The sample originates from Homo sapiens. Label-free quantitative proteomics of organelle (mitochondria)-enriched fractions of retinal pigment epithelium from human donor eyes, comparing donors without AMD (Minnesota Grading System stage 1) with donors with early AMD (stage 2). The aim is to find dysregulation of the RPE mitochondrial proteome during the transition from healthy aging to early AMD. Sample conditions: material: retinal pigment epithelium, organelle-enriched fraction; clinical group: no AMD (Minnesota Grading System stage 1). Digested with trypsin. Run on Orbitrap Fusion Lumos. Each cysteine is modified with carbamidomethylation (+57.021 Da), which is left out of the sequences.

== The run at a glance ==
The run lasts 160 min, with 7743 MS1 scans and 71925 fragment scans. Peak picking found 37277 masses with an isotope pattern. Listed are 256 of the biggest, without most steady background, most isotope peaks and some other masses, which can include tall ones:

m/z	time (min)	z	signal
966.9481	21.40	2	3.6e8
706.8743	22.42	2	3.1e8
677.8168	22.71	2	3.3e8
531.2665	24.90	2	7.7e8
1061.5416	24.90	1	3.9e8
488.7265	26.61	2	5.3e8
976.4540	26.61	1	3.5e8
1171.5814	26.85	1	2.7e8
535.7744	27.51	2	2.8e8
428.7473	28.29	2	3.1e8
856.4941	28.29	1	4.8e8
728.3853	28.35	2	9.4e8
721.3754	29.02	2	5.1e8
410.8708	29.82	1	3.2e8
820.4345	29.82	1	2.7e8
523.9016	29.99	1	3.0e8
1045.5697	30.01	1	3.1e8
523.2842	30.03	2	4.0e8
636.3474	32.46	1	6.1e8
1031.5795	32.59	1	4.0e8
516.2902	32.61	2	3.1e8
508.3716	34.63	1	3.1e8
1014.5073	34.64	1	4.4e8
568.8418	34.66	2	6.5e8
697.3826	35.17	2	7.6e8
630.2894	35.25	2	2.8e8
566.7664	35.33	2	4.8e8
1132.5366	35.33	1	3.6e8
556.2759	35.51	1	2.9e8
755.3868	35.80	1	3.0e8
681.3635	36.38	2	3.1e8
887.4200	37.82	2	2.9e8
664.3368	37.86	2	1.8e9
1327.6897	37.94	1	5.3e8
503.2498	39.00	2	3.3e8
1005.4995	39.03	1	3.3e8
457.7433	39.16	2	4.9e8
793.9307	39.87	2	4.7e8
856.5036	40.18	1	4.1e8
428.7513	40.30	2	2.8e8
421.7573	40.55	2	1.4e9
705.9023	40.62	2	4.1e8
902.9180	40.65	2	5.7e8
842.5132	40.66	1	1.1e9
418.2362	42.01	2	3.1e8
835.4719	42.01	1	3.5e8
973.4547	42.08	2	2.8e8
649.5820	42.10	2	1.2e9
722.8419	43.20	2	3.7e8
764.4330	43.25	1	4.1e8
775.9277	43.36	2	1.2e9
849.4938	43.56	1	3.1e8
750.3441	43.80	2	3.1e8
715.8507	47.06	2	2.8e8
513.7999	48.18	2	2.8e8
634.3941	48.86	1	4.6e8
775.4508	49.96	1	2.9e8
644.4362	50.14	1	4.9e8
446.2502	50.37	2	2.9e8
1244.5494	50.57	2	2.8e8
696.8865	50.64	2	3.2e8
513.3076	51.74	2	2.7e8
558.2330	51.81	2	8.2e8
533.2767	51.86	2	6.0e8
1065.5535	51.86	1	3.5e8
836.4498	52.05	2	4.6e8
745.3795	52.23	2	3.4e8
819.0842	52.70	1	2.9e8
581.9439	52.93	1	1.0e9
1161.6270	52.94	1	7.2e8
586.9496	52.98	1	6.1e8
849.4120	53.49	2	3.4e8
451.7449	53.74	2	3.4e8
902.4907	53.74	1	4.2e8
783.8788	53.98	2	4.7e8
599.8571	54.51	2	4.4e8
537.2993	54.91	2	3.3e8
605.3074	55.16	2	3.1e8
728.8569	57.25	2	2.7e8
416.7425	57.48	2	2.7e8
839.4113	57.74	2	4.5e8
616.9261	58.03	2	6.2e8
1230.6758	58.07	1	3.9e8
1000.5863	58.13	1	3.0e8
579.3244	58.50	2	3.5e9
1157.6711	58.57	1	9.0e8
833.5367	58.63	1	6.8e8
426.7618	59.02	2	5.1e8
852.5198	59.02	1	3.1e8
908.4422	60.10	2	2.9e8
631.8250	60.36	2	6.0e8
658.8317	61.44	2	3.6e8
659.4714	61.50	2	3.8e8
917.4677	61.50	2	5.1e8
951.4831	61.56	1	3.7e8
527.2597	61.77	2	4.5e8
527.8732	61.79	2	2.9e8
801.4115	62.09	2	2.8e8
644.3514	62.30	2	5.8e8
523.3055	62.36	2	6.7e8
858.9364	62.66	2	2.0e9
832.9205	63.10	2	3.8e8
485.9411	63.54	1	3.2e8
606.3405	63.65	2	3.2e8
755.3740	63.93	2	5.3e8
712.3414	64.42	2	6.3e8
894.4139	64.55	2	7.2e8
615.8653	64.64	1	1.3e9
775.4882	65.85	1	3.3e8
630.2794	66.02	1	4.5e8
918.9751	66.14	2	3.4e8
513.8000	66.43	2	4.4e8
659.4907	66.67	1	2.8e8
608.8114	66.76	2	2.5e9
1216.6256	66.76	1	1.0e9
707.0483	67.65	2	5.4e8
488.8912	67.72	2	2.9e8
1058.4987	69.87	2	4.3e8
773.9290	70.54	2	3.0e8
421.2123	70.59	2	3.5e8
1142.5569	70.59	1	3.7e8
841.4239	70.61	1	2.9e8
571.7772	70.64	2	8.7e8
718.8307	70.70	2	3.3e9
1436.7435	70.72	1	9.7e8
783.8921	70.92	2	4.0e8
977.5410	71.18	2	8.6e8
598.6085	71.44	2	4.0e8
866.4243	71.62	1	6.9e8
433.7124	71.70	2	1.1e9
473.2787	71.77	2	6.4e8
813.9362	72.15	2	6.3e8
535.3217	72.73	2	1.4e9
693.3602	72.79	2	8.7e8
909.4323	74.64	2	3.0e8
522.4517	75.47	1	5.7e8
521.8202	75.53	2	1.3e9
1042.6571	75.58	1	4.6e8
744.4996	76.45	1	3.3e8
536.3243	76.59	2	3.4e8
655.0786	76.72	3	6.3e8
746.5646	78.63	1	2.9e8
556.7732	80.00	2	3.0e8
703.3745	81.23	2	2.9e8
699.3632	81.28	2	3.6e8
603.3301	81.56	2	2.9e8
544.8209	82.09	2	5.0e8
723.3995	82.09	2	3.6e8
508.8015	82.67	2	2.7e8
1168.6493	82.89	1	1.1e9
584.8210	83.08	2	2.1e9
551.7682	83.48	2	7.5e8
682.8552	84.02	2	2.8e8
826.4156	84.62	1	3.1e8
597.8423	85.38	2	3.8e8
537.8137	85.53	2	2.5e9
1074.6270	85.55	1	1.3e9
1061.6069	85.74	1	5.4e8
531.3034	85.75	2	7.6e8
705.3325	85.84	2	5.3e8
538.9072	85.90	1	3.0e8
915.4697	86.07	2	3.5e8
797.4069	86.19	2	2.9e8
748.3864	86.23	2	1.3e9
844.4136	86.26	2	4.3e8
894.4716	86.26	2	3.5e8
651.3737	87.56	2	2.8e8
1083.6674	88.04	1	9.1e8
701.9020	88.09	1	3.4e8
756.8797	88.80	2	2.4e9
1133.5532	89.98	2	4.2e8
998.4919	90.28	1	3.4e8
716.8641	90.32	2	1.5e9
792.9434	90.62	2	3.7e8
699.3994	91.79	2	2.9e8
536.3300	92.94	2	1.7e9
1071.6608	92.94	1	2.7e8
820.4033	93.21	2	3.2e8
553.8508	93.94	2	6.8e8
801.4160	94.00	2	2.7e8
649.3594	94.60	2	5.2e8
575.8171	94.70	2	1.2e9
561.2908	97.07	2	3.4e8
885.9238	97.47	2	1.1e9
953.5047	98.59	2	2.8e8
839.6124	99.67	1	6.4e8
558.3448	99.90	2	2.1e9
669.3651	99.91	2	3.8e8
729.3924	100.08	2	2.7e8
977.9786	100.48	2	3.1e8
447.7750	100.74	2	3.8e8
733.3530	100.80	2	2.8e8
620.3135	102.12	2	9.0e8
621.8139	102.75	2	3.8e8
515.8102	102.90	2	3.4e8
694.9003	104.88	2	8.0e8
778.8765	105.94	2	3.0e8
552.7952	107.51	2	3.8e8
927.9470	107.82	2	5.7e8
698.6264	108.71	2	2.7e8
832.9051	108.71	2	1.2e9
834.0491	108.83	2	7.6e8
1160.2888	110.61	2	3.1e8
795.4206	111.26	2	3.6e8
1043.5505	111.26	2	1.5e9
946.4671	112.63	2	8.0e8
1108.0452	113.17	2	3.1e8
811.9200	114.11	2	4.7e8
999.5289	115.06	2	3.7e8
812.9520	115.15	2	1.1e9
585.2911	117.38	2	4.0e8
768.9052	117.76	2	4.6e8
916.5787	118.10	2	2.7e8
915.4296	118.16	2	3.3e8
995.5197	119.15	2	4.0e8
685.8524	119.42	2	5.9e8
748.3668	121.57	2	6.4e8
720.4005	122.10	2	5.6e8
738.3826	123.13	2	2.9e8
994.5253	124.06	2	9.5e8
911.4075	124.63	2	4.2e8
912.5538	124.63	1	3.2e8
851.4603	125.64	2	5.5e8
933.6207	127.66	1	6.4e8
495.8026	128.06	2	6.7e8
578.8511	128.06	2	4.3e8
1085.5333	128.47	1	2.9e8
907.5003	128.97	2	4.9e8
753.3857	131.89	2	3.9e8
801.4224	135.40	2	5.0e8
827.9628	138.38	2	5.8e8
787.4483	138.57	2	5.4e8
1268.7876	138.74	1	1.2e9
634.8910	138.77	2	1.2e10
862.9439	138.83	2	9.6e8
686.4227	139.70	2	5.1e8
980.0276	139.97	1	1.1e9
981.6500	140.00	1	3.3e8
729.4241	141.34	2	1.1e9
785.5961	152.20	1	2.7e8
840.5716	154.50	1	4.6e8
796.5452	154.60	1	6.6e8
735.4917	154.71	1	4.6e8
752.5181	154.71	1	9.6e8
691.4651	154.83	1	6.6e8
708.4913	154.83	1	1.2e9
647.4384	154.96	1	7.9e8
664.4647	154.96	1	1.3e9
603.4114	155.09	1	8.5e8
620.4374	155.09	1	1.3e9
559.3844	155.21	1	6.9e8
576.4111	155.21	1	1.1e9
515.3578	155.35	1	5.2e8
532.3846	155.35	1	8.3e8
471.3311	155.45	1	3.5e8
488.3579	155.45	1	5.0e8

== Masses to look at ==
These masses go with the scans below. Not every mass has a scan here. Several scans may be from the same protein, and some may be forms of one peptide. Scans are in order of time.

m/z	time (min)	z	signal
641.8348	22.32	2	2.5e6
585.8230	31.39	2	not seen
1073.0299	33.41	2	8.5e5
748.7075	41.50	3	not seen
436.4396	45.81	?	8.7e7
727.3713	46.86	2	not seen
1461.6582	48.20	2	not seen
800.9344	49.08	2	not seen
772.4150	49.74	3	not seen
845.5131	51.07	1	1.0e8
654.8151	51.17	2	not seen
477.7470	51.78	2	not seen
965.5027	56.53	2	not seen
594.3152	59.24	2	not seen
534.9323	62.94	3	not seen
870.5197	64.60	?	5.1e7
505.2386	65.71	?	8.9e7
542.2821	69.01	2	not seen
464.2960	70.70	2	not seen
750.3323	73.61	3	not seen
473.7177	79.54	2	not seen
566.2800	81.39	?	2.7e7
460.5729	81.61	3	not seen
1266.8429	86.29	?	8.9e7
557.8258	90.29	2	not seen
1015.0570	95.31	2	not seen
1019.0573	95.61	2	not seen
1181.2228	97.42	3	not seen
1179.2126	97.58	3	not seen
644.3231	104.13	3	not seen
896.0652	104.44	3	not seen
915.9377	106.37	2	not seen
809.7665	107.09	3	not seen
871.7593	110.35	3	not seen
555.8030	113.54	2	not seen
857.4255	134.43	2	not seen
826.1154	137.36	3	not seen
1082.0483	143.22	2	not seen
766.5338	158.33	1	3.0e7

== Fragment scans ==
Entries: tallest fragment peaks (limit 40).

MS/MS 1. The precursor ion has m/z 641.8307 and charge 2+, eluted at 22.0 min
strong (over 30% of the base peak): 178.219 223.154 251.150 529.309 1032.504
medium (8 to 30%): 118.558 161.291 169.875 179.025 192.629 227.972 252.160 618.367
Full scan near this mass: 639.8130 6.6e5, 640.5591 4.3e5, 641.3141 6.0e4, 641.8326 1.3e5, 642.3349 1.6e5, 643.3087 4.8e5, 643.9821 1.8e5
Peak labels: 223.154 is a2; 251.150 is b2; 529.309 is y4; 1032.504 is y8
Top hit: HLMEKDPEKR (toss-up)
Source protein: Calcium/calmodulin-dependent protein kinase type 1 (CAMK1, Q14012), if the peptide is right

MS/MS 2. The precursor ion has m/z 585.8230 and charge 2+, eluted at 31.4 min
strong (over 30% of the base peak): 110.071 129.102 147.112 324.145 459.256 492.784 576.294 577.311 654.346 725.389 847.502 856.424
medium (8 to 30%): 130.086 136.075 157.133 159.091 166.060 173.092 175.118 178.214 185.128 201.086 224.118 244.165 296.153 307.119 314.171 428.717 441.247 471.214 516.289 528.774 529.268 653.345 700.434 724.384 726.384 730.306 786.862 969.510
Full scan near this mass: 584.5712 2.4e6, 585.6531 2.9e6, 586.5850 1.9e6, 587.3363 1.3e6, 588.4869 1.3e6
Peak labels: 110.071 is H immonium; 129.102 is y1-H2O; 130.086 is y1-NH3; 147.112 is y1; 159.091 is W immonium; 296.153 is a2; 324.145 is b2; 441.247 is y4-H2O; 459.256 is y4; 471.214 is b3; 492.784 is y8^2; 577.311 is precursor-NH3^2; 700.434 is y6; 847.502 is y7
Top hit: WHFIKPTNK (near certain)
Source protein: RELT-like protein 1 (RELL1, Q8IUW5)

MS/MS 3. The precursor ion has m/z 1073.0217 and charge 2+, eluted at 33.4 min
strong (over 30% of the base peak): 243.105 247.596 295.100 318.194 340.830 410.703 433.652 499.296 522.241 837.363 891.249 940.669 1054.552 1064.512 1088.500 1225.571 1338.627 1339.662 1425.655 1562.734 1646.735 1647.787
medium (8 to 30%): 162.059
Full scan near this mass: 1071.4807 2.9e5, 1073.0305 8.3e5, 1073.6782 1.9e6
Peak labels: 499.296 is y4; 837.363 is y13-NH3^2; 1064.512 is precursor-NH3^2; 1088.500 is y8; 1225.571 is y9; 1338.627 is y10; 1425.655 is y11; 1562.734 is y12; 1646.735 is b13
Top hit: LVNQQHSLHCQWDQPVR (very likely)
Source protein: Tetratricopeptide repeat protein 17 (TTC17, Q96AE7)

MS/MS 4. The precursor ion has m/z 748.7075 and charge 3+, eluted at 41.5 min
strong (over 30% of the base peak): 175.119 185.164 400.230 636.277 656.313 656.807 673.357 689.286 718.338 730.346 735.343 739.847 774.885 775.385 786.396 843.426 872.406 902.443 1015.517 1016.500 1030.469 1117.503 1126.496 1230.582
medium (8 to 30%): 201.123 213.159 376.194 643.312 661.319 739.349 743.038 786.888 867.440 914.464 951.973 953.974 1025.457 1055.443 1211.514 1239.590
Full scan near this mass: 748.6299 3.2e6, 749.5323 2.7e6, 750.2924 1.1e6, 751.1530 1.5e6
Peak labels: 175.119 is y1; 376.194 is y4; 636.277 is y6; 673.357 is b6; 735.343 is y7; 743.038 is precursor-NH3^3; 786.396 is y15^2; 872.406 is y8; 1030.469 is y10; 1117.503 is y11; 1230.582 is y12
Top hit: KSVDKDPMLLSGTHVMEGSGR (very likely)
Source protein: Plasma membrane calcium-transporting ATPase 2 (ATP2B2, Q01814)
Looks chimeric with: LSSFYHHEAGVTALSQDPQR [z=3] - 201.123 is b2; 400.230 is y3; 643.312 is y5; 730.346 is y6; 843.426 is y7; 914.464 is y8; 1015.517 is y9

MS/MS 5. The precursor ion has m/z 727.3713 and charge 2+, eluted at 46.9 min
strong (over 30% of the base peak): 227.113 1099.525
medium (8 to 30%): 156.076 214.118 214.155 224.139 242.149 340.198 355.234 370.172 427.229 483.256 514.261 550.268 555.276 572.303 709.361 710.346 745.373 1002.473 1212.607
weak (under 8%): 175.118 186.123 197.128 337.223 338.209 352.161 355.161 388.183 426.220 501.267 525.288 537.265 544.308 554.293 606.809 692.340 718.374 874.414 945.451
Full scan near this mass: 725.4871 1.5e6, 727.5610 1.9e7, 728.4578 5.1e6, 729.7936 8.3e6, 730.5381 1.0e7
Peak labels: 175.118 is y1; 186.123 is internal VN-CO; 214.118 is internal VN; 214.155 is a2; 224.139 is b2-H2O; 242.149 is b2; 337.223 is b3-H2O; 338.209 is b3-NH3; 355.234 is b3; 550.268 is y11^2; 606.809 is y12^2; 718.374 is precursor-H2O^2; 1099.525 is y11; 1212.607 is y12
Top hit: QLLEAGADPNGVNR (toss-up)
Source protein: Cyclin-dependent kinase 4 inhibitor B (CDKN2B, P42772), if the peptide is right

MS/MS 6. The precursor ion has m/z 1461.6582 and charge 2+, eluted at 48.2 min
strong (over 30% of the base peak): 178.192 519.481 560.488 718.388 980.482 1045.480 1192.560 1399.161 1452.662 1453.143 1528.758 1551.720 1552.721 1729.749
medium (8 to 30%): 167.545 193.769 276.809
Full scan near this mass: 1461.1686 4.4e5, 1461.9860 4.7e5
Peak labels: 718.388 is y6; 1045.480 is y9; 1192.560 is y10; 1452.662 is precursor-NH3^2; 1551.720 is y13; 1552.721 is y13 iso1; 1729.749 is b17
Top hit: MGQAGSTISNSHAQPFDFPDDNQNSKK with an M+1 precursor (toss-up)
Source protein: Gap junction alpha-1 protein (GJA1, P17302), if the peptide is right

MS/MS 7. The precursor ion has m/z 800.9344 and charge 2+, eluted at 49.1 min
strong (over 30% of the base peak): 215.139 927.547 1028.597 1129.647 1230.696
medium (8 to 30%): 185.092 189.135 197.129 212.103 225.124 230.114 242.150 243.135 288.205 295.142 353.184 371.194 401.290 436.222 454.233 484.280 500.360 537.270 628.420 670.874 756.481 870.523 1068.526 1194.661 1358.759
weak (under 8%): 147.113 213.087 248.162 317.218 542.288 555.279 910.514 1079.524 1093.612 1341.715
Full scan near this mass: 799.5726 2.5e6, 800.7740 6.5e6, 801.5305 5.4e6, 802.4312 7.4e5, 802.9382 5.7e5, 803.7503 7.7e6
Peak labels: 189.135 is y1; 212.103 is internal QT-H2O; 215.139 is a2; 225.124 is b2-H2O; 230.114 is internal QT; 242.150 is internal IQ; 243.135 is b2; 288.205 is y2; 353.184 is b3-H2O; 371.194 is b3; 401.290 is y3; 454.233 is b4-H2O; 500.360 is y4; 555.279 is b5-H2O; 628.420 is y5; 670.874 is y12-H2O^2; 756.481 is y6; 870.523 is y7; 910.514 is y8-NH3; 927.547 is y8; 1028.597 is y9; 1129.647 is y10; 1230.696 is y11; 1341.715 is y12-NH3; 1358.759 is y12
Top hit: EIQTTTGNQQVLVR[Methyl] (very likely)
Source protein: Retinol dehydrogenase 11 (RDH11, Q8TC12)

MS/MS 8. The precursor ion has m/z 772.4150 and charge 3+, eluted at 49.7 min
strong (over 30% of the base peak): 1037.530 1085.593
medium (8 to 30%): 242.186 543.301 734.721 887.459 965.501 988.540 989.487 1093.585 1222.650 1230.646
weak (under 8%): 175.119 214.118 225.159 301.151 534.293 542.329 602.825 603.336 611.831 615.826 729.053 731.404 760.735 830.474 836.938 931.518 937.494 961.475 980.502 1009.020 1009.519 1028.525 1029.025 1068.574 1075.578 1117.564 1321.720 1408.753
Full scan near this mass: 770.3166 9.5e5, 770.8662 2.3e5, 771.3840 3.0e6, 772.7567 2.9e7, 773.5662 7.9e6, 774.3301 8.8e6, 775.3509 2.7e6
Peak labels: 175.119 is y1; 225.159 is b2-NH3; 242.186 is b2; 301.151 is internal GSGV; 534.293 is y10-H2O^2; 542.329 is b6; 543.301 is y10^2; 602.825 is y11-H2O^2; 611.831 is y11^2; 615.826 is b12^2; 731.404 is y6; 734.721 is y21^3; 830.474 is y7; 836.938 is y15^2; 887.459 is y16^2; 931.518 is y8; 965.501 is y18^2; 988.540 is y9; 1009.020 is y19^2; 1009.519 is y19^2 iso1; 1028.525 is y20-H2O^2; 1029.025 is y20-NH3^2; 1037.530 is y20^2; 1068.574 is y10-NH3; 1075.578 is b11-H2O; 1085.593 is y10; 1093.585 is b11; 1222.650 is y11; 1230.646 is b12; 1321.720 is y12; 1408.753 is y13
Top hit: LKGSGVTTYSVHPGTVQSELVR (near certain)
Source protein: Retinol dehydrogenase 11 (RDH11, Q8TC12)

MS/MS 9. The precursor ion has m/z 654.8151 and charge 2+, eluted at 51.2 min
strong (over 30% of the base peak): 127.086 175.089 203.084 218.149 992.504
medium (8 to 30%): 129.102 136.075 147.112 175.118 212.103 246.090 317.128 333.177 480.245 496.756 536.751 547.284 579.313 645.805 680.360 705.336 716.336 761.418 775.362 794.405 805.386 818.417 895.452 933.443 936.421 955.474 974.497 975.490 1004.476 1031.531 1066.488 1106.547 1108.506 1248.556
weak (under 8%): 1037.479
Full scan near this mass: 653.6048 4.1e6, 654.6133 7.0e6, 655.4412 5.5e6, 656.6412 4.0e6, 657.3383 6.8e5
Peak labels: 129.102 is y1-H2O; 147.112 is y1; 175.089 is a2; 203.084 is b2; 212.103 is internal NP; 218.149 is y2; 246.090 is internal MN; 317.128 is b3; 333.177 is y3; 480.245 is y4; 496.756 is y9^2; 579.313 is y5; 645.805 is precursor-H2O^2; 680.360 is y6; 794.405 is y7; 895.452 is y8; 974.497 is y9-H2O; 992.504 is y9; 1106.547 is y10
Top hit: AMNPTNTVFDAK (near certain)
Source protein: Heat shock cognate 71 kDa protein (HSPA8, P11142)

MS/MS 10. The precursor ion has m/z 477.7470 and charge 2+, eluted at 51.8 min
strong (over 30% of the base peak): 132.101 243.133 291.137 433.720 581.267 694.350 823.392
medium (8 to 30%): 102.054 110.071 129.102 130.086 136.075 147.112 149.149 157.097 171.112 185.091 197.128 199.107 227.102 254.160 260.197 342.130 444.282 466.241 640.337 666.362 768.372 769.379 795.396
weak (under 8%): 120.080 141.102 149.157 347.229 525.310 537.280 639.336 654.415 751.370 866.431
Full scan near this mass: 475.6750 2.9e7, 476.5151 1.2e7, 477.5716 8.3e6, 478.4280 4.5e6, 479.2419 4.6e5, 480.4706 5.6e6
Peak labels: 102.054 is E immonium; 132.101 is y1; 243.133 is y2-H2O; 254.160 is b2; 291.137 is b5^2; 466.241 is b4; 581.267 is b5; 694.350 is b6; 795.396 is a7; 823.392 is b7
Top hit: PRPDDLEI (near certain)
Source protein: Gap junction alpha-1 protein (GJA1, P17302)

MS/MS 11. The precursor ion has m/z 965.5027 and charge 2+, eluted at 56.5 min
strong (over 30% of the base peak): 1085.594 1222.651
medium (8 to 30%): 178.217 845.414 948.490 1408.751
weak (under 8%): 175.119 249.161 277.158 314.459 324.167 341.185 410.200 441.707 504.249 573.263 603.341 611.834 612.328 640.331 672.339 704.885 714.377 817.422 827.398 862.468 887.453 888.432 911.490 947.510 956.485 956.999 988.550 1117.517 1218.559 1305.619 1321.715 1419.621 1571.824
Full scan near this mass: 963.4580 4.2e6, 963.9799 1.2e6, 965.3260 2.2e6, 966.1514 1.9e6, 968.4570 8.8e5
Relative to scan 8, the neutral mass is about 385.23 Da lighter. Recurring here: scan 8's y1, y9, y10, y11, y11^2, y12, y13 and y16^2. Moved by the same mass: scan 8's b12 to 845.414 (b8 here).
Peak labels: 175.119 is y1; 324.167 is internal SVH; 341.185 is b4-H2O; 504.249 is b5-H2O; 603.341 is y5; 611.834 is y11^2; 704.885 is y13^2; 714.377 is y6-NH3; 817.422 is a8; 827.398 is b8-H2O; 845.414 is b8; 887.453 is y16^2; 956.485 is precursor-H2O^2; 956.999 is precursor-NH3^2; 988.550 is y9; 1085.594 is y10; 1222.651 is y11; 1321.715 is y12; 1408.751 is y13; 1571.824 is y14
Top hit: GVTTYSVHPGTVQSELVR (near certain)
Source protein: Retinol dehydrogenase 11 (RDH11, Q8TC12)

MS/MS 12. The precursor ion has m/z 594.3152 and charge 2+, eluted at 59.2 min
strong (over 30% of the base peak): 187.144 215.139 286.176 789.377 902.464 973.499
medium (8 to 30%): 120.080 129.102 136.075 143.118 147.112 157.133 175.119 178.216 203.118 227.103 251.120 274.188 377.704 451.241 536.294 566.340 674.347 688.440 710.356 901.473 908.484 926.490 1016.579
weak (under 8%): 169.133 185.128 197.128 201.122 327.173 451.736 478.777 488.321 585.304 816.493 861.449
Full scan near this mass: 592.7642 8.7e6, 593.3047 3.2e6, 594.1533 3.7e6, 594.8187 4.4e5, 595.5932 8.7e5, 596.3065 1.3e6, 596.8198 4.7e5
Peak labels: none made
Top hit: none found

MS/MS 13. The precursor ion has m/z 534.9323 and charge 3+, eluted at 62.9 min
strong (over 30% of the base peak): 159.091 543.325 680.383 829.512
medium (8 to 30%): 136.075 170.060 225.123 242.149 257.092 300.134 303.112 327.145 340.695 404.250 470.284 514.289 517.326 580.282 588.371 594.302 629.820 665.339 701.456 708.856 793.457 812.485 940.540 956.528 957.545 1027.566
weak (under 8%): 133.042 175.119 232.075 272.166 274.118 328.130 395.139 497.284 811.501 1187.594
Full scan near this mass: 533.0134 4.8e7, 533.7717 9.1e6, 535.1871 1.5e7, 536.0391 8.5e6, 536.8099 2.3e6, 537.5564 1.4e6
Peak labels: 133.042 is C(cam) immonium; 136.075 is Y immonium; 159.091 is W immonium; 175.119 is y1; 232.075 is internal AC; 272.166 is y5^2; 274.118 is b2; 303.112 is internal AAC; 327.145 is b3-H2O; 340.695 is y6^2; 395.139 is internal CAY; 514.289 is y9^2; 543.325 is y5; 594.302 is y10^2; 629.820 is y11^2; 665.339 is y12^2; 680.383 is y6; 708.856 is y13^2; 956.528 is y8; 1027.566 is y9; 1187.594 is y10
Top hit: WSAACAYLHPALSR (near certain)
Source protein: Choline dehydrogenase, mitochondrial (CHDH, Q8NE62)
Looks chimeric with: IQQLAISGLK [z=2] - 242.149 is b2; 404.250 is y4; 588.371 is y6; 701.456 is y7; 829.512 is y8

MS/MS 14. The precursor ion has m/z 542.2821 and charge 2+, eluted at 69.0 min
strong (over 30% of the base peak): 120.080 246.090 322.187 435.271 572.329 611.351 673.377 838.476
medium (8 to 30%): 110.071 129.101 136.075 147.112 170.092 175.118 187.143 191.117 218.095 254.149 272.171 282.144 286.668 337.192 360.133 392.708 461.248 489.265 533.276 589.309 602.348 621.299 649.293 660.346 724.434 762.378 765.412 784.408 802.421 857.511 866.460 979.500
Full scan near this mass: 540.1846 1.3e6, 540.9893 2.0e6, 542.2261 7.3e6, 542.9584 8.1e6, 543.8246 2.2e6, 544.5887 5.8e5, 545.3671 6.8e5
Peak labels: 110.071 is H immonium; 120.080 is F immonium; 175.118 is y1; 254.149 is a3; 282.144 is b3; 286.668 is y4^2; 322.187 is y2; 337.192 is y5^2; 392.708 is y6-H2O^2; 435.271 is y3; 533.276 is precursor-H2O^2; 572.329 is y4; 621.299 is a6; 649.293 is b6; 673.377 is y5; 762.378 is b7; 784.408 is y6-H2O; 802.421 is y6
Top hit: Q[Ammonia-loss]GIETHLFR (likely)
Source protein: Beta-1-syntrophin (SNTB1, Q13884), if the peptide is right

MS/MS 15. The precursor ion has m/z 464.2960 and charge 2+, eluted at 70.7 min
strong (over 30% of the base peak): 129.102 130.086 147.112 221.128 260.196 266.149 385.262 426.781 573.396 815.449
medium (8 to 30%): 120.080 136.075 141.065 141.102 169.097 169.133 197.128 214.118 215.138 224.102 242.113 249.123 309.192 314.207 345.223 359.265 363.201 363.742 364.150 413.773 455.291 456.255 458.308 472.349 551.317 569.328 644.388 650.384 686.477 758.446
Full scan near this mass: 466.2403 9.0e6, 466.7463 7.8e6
Peak labels: none made
Top hit: no reliable match

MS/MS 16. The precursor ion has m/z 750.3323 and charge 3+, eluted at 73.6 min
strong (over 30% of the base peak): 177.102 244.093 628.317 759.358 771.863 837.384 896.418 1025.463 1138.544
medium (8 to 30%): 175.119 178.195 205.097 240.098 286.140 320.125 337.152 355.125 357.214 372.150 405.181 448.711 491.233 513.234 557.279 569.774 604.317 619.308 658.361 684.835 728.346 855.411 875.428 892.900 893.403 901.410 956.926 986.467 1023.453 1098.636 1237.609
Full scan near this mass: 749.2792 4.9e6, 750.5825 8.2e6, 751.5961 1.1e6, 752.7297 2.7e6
Peak labels: 175.119 is y1; 177.102 is a2; 205.097 is b2; 244.093 is internal DQ; 320.125 is b3; 372.150 is internal DQQ; 405.181 is internal SSMV; 448.711 is y8^2; 513.234 is y9^2; 557.279 is y5; 569.774 is y10^2; 619.308 is y11^2; 628.317 is y6; 684.835 is y12^2; 728.346 is y13^2; 759.358 is y7; 771.863 is y14^2; 837.384 is y15^2; 892.900 is y16-NH3^2; 893.403 is y16-NH3^2 iso1; 896.418 is y8; 901.410 is y16^2; 956.926 is y17-NH3^2; 1025.463 is y9; 1138.544 is y10; 1237.609 is y11
Top hit: GFDQQMSSMVIEHMASHGTR (near certain)
Source protein: Thioredoxin reductase 2, mitochondrial (TXNRD2, Q9NNW7)

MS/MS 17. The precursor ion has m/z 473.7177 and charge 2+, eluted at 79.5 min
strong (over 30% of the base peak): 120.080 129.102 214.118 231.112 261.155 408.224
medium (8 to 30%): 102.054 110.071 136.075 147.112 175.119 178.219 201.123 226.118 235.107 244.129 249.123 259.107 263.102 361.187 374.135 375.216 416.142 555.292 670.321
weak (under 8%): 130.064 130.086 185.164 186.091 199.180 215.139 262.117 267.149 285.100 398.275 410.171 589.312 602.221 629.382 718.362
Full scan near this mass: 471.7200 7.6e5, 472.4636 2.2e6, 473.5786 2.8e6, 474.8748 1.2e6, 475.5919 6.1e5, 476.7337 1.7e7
Peak labels: 102.054 is a1; 120.080 is F immonium; 129.102 is y1-H2O; 130.086 is y1-NH3; 147.112 is y1; 235.107 is internal FD-CO; 244.129 is y2-NH3; 249.123 is a2; 259.107 is b2-H2O; 261.155 is y2; 262.117 is internal FN; 263.102 is internal FD; 374.135 is b3-H2O; 408.224 is y3; 410.171 is internal FDF; 555.292 is y4; 670.321 is y5
Top hit: EFDFFNK (near certain)
Source protein: Phosphatidylinositol 4-kinase alpha (PI4KA, P42356) (or a close relative)

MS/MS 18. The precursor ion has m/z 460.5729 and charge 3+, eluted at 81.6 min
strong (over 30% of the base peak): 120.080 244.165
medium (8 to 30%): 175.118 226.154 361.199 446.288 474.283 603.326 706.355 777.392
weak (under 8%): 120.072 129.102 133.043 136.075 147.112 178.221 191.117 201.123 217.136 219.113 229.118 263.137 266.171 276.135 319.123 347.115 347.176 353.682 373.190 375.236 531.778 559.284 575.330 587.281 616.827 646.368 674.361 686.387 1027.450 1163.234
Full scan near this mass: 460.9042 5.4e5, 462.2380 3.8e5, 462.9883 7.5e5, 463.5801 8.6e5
Peak labels: 129.102 is y1-H2O; 147.112 is y1; 353.682 is y6^2; 603.326 is b6; 674.361 is b7; 706.355 is y6; 777.392 is y7
Top hit: SMGLTLAESELTK (very likely)
Source protein: Rho guanine nucleotide exchange factor 12 (ARHGEF12, Q9NZN5)

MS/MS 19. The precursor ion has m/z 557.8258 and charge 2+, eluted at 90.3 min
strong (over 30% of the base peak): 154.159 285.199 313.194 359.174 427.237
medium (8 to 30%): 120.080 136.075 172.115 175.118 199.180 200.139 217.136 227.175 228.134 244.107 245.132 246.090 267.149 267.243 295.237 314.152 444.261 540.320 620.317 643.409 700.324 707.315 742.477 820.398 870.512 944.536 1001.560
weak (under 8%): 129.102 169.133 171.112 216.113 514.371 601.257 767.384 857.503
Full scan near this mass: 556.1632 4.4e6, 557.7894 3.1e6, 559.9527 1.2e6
Peak labels: 171.112 is b2; 175.118 is y1; 514.371 is y4; 643.409 is y5; 742.477 is y6; 857.503 is y7; 944.536 is y8; 1001.560 is y9
Top hit: IGSDVELLLR (very likely)
Source protein: Complex III assembly factor LYRM7 (LYRM7, Q5U5X0)

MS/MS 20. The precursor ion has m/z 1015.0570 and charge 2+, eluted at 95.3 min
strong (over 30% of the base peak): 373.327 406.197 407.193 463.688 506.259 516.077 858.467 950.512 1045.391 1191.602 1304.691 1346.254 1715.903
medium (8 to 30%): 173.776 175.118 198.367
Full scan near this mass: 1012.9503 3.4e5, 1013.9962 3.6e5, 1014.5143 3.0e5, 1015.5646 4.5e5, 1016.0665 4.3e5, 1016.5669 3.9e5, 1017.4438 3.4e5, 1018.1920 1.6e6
Peak labels: 175.118 is y1; 1191.602 is y10; 1304.691 is y11; 1715.903 is y15
Top hit: SILPSNLLTVCQEGTLKR (toss-up)
Source protein: Phosphatidylinositol 4-kinase alpha (PI4KA, P42356), if the peptide is right

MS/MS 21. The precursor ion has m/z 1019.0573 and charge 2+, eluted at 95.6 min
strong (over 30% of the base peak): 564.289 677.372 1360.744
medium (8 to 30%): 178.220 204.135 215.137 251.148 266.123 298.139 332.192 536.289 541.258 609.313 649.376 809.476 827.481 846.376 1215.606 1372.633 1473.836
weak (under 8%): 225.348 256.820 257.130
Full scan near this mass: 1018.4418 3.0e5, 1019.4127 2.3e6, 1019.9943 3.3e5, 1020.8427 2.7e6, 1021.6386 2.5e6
Peak labels: 251.148 is internal HL; 266.123 is internal GAH; 536.289 is a7; 541.258 is internal PASGLD; 564.289 is b7; 609.313 is b14^2; 649.376 is a8; 677.372 is b8; 1360.744 is y13; 1473.836 is y14
Top hit: AGAVGAHLPASGLDIFGDLKK (toss-up)
Source protein: Signal peptidase complex catalytic subunit SEC11C (SEC11C, Q9BY50), if the peptide is right

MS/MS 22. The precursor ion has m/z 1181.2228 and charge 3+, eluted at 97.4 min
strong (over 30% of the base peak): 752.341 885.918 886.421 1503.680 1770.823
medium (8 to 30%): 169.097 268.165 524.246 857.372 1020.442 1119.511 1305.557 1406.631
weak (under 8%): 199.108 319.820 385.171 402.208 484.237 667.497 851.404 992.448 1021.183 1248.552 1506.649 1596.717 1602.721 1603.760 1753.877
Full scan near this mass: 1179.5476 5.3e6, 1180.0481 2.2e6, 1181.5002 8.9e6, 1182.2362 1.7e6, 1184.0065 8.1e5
Peak labels: 199.108 is internal PT; 524.246 is y9-H2O^2; 752.341 is b6; 851.404 is b7; 885.918 is b15^2; 886.421 is y15^2; 1770.823 is b15
Top hit: MFPTFQVKLFGMDPMADYMLLMDFVPVDDK (toss-up); or M[Oxidation]CGAPSATQPATAETQHIADQVRSQLEEKENK (long shot)
Another sequence also explains some of the peaks.
Source protein: T-box transcription factor TBX1 (TBX1, O43435), if the peptide is right

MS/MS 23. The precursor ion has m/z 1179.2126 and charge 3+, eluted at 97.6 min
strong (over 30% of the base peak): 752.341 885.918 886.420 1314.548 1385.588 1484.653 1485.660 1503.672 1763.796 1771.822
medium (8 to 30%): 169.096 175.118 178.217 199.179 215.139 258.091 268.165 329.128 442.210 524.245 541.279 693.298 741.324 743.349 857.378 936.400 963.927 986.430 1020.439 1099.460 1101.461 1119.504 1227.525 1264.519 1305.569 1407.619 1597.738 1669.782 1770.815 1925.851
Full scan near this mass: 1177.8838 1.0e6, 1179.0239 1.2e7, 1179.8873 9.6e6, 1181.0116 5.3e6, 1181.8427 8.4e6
Peak labels: 175.118 is y1; 886.420 is y16^2; 1763.796 is b18; 1771.822 is y16
Top hit: NGFENSSGISEDSGVILGSSDQHEVELSRTGGNR with an M+1 precursor (toss-up)
Source protein: Mucin-19 (MUC19, Q7Z5P9), if the peptide is right

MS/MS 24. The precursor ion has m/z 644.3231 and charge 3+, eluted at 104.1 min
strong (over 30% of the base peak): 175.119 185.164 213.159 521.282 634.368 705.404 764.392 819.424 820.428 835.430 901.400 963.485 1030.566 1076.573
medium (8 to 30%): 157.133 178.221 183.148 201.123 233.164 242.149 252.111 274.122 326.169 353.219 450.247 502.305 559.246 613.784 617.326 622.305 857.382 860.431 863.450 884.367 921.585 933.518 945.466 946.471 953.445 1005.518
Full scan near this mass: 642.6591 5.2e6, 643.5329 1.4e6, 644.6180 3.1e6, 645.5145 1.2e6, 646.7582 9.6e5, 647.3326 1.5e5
Peak labels: 175.119 is y1; 252.111 is internal HN; 274.122 is b2; 326.169 is internal PLD; 450.247 is y3; 521.282 is y4; 613.784 is b10^2; 634.368 is y5; 705.404 is y6; 820.428 is y7; 884.367 is b7-NH3; 901.400 is b7; 933.518 is y8; 1030.566 is y9
Top hit: LCFQHNTPLDAIAQFR (near certain)
Source protein: Trafficking protein particle complex subunit 11 (TRAPPC11, Q7Z392)
Looks chimeric with: VLLQAFDVVER [z=2] - 213.159 is b2; 617.326 is y5; 764.392 is y6; 835.430 is y7; 963.485 is y8; 1076.573 is y9

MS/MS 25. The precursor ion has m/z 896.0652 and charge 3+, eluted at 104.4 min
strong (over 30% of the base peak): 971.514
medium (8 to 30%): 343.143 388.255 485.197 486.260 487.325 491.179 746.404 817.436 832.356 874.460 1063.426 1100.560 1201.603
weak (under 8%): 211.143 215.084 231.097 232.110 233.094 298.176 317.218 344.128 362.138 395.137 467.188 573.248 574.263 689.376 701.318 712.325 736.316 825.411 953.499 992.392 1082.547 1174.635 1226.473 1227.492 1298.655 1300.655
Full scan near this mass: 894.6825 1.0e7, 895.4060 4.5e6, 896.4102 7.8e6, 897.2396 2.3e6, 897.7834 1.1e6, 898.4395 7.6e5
Peak labels: 211.143 is internal PL; 215.084 is b2-H2O; 231.097 is internal TE; 233.094 is b2; 317.218 is y3; 344.128 is b3-H2O; 362.138 is b3; 388.255 is y4; 395.137 is internal CAY; 485.197 is internal PGAGSD; 486.260 is y11^2; 487.325 is y5; 491.179 is b4; 573.248 is internal PLMCA; 689.376 is y7; 701.318 is b6; 736.316 is internal PLMCAY; 746.404 is y8; 817.436 is y9; 832.356 is b7; 874.460 is y10; 953.499 is y11-H2O; 971.514 is y11; 992.392 is b8; 1063.426 is b9; 1082.547 is y12-H2O; 1100.560 is y12; 1201.603 is y13; 1226.473 is b10; 1300.655 is y14
Top hit: MTEEPLMCAYCVTEPGAGSDVAGIK (near certain)
Source protein: Medium-chain specific acyl-CoA dehydrogenase, mitochondrial (ACADM, P11310)

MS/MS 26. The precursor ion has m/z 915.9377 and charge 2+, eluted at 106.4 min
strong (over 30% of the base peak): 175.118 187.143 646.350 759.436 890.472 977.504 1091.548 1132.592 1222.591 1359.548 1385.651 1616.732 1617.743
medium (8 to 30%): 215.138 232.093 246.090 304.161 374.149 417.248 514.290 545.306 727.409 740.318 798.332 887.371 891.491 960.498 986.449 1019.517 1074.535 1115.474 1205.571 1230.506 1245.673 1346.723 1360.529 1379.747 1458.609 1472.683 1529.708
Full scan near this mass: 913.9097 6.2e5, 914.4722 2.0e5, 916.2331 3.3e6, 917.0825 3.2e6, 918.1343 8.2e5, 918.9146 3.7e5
Peak labels: 175.118 is y1; 187.143 is a2; 215.138 is b2; 232.093 is internal SGS; 246.090 is internal MN; 304.161 is y2; 417.248 is y3; 545.306 is y4; 646.350 is y5; 740.318 is b7; 759.436 is y6; 890.472 is y7; 977.504 is y8; 1074.535 is y9-NH3; 1091.548 is y9; 1205.571 is y10-NH3; 1222.591 is y10; 1385.651 is y11; 1472.683 is y12; 1529.708 is y13; 1616.732 is y14; 1617.743 is y14 iso1
Top hit: TLSGSYMNSMLTQIER (near certain)
Source protein: Solute carrier organic anion transporter family member 1A2 (SLCO1A2, P46721)

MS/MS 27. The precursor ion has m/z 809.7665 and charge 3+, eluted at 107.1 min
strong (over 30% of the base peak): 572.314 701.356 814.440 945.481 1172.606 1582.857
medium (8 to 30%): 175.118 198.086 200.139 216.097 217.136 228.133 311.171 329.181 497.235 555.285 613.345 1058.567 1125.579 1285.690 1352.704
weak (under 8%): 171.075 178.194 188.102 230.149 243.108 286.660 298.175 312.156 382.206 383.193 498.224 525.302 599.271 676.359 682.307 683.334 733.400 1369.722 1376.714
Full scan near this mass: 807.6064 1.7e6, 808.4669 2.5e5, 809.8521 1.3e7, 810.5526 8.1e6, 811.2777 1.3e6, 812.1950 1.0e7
Peak labels: 175.118 is y1; 188.102 is a2; 198.086 is b2-H2O; 200.139 is internal IN-CO; 216.097 is b2; 228.133 is internal IN; 230.149 is internal TK; 286.660 is y5^2; 298.175 is internal PSL; 311.171 is b3-H2O; 312.156 is b3-NH3; 329.181 is b3; 382.206 is b4-H2O; 383.193 is b4-NH3; 497.235 is b5-H2O; 525.302 is internal PSLIN; 555.285 is y5-NH3; 572.314 is y5; 599.271 is b6-NH3; 676.359 is b13-H2O^2; 701.356 is y6; 733.400 is b14-NH3^2; 814.440 is y7; 945.481 is y8; 1058.567 is y9; 1125.579 is b11-NH3; 1172.606 is y10; 1285.690 is y11; 1352.704 is b13-NH3; 1369.722 is b13; 1582.857 is y14
Top hit: QSLADTTKPSLINIMIEPQATR (near certain)
Source protein: 2-hydroxyacyl-CoA lyase 1 (HACL1, Q9UJ83)

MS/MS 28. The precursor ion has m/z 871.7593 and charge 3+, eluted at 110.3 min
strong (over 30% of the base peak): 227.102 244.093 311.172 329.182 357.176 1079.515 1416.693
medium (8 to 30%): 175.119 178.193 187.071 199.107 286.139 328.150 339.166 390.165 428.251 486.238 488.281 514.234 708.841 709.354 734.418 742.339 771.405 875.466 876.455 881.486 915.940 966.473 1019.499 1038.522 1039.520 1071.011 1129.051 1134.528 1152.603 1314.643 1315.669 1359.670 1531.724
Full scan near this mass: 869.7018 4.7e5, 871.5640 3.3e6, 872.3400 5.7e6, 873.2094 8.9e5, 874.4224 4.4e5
Peak labels: 175.119 is y1; 187.071 is b2; 199.107 is internal PE-CO; 227.102 is internal PE; 244.093 is b3; 286.139 is internal DGI; 328.150 is internal PET; 329.182 is a4; 339.166 is b4-H2O; 357.176 is b4; 488.281 is y4; 742.339 is internal PETWID; 915.940 is y16^2; 966.473 is y17^2; 1019.499 is y9; 1071.011 is y19-NH3^2; 1079.515 is y19^2; 1129.051 is y20^2; 1134.528 is y10; 1359.670 is y12; 1416.693 is y13; 1531.724 is y14
Top hit: ADGIVPETWIDGPKDTSVEDALER (near certain)
Source protein: Large ribosomal subunit protein uL24m (MRPL24, Q96A35)

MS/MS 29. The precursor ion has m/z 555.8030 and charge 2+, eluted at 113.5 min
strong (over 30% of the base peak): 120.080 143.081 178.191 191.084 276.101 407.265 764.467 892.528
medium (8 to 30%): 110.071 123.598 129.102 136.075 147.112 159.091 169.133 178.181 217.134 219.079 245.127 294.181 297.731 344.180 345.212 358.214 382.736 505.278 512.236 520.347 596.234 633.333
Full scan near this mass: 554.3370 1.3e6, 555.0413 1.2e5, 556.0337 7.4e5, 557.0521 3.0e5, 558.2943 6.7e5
Peak labels: 120.080 is F immonium; 129.102 is y1-H2O; 147.112 is y1; 191.084 is a2; 217.134 is internal PF-CO; 219.079 is b2; 245.127 is internal PF; 276.101 is b3; 358.214 is internal PFI; 382.736 is y6^2; 407.265 is y3; 505.278 is internal PFIF; 520.347 is y4; 764.467 is y6; 892.528 is y8
Top hit: SMGAPFIFIK (near certain)
Source protein: Ribitol-5-phosphate xylosyltransferase 1 (RXYLT1, Q9Y2B1)

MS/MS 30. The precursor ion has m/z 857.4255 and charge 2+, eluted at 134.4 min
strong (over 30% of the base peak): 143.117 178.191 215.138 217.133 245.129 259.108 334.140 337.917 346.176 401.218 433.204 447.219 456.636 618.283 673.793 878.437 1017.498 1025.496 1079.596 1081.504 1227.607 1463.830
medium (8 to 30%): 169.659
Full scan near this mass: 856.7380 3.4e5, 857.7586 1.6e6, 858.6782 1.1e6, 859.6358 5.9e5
Peak labels: 215.138 is a2; 346.176 is internal PFT; 433.204 is y4; 618.283 is y6; 878.437 is y8; 1025.496 is y9; 1227.607 is y11
Top hit: IEPFTTFFLNANDGK (very likely)
Source protein: Neurobeachin (NBEA, Q8NFP9)

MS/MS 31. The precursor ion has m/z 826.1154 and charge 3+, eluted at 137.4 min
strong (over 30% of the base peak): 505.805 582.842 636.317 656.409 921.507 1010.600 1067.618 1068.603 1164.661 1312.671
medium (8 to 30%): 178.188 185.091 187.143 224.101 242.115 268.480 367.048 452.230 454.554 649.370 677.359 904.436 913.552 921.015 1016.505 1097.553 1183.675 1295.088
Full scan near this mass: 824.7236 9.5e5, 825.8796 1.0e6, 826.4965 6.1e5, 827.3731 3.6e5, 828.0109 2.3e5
Peak labels: 185.091 is internal PS; 242.115 is internal SPG; 505.805 is y10^2; 582.842 is y12^2; 636.317 is b6; 656.409 is y6; 913.552 is y9; 921.015 is y19^2; 1010.600 is y10; 1067.618 is y11; 1164.661 is y12; 1312.671 is b13
Top hit: APSPPWPPQGPLSPGPGSLPLSIAR (very likely)
Source protein: Myelin regulatory factor (MYRF, Q9Y2G1)

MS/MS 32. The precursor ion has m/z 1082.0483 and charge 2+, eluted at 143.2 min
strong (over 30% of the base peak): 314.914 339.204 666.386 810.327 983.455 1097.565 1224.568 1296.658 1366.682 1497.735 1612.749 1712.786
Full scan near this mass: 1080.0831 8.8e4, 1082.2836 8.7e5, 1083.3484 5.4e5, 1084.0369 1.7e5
Peak labels: 339.204 is b3; 666.386 is b6; 983.455 is y9; 1366.682 is y13; 1497.735 is y14; 1612.749 is y15
Top hit: LPQLVDMAAQIASGMAYVER (very likely)
Source protein: Proto-oncogene tyrosine-protein kinase Src (SRC, P12931)

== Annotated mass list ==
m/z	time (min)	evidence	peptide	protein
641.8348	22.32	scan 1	HLMEKDPEKR (uncertain)	CAMK1, if the peptide is right
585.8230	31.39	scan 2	WHFIKPTNK	RELL1
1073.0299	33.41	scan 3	LVNQQHSLHCQWDQPVR	TTC17
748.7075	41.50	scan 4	KSVDKDPMLLSGTHVMEGSGR	ATP2B2
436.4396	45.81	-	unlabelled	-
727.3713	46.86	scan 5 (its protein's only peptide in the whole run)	QLLEAGADPNGVNR (uncertain)	CDKN2B, if the peptide is right (rests on one peptide)
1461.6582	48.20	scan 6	MGQAGSTISNSHAQPFDFPDDNQNSKK with an M+1 precursor (uncertain)	GJA1, if the peptide is right
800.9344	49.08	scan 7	EIQTTTGNQQVLVR[Methyl]	RDH11
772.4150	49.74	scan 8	LKGSGVTTYSVHPGTVQSELVR	RDH11
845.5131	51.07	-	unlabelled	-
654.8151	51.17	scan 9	AMNPTNTVFDAK	HSPA8
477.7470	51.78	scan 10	PRPDDLEI	GJA1
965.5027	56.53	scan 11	GVTTYSVHPGTVQSELVR	RDH11
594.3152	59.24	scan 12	unlabelled	-
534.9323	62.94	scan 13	WSAACAYLHPALSR	CHDH
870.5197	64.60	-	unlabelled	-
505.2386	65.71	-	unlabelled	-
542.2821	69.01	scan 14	Q[Ammonia-loss]GIETHLFR (uncertain)	SNTB1, if the peptide is right
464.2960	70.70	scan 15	unlabelled	-
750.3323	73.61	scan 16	GFDQQMSSMVIEHMASHGTR	TXNRD2
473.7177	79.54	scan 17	EFDFFNK	PI4KA (or a close relative)
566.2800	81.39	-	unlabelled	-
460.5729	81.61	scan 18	SMGLTLAESELTK	ARHGEF12
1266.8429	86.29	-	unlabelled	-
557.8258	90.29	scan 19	IGSDVELLLR	LYRM7
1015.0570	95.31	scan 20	SILPSNLLTVCQEGTLKR (uncertain)	PI4KA, if the peptide is right
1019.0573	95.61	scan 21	AGAVGAHLPASGLDIFGDLKK (uncertain)	SEC11C, if the peptide is right
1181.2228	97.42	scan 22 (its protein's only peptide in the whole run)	MFPTFQVKLFGMDPMADYMLLMDFVPVDDK (only a guess)	TBX1, if the peptide is right (rests on one peptide)
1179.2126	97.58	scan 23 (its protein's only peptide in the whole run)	NGFENSSGISEDSGVILGSSDQHEVELSRTGGNR with an M+1 precursor (only a guess)	MUC19, if the peptide is right (rests on one peptide)
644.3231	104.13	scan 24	LCFQHNTPLDAIAQFR	TRAPPC11
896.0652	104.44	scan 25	MTEEPLMCAYCVTEPGAGSDVAGIK	ACADM
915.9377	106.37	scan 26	TLSGSYMNSMLTQIER	SLCO1A2
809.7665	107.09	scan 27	QSLADTTKPSLINIMIEPQATR	HACL1
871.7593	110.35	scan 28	ADGIVPETWIDGPKDTSVEDALER	MRPL24
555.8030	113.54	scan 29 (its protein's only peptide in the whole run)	SMGAPFIFIK	RXYLT1 (rests on one peptide)
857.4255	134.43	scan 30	IEPFTTFFLNANDGK	NBEA
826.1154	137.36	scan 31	APSPPWPPQGPLSPGPGSLPLSIAR	MYRF
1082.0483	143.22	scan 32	LPQLVDMAAQIASGMAYVER	SRC
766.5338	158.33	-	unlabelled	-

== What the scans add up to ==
- Scans 7, 8 and 11: 3 peptides of Retinol dehydrogenase 11 (RDH11, Q8TC12). These scans cover residues 84-97 and 220-241 of its 318 residues.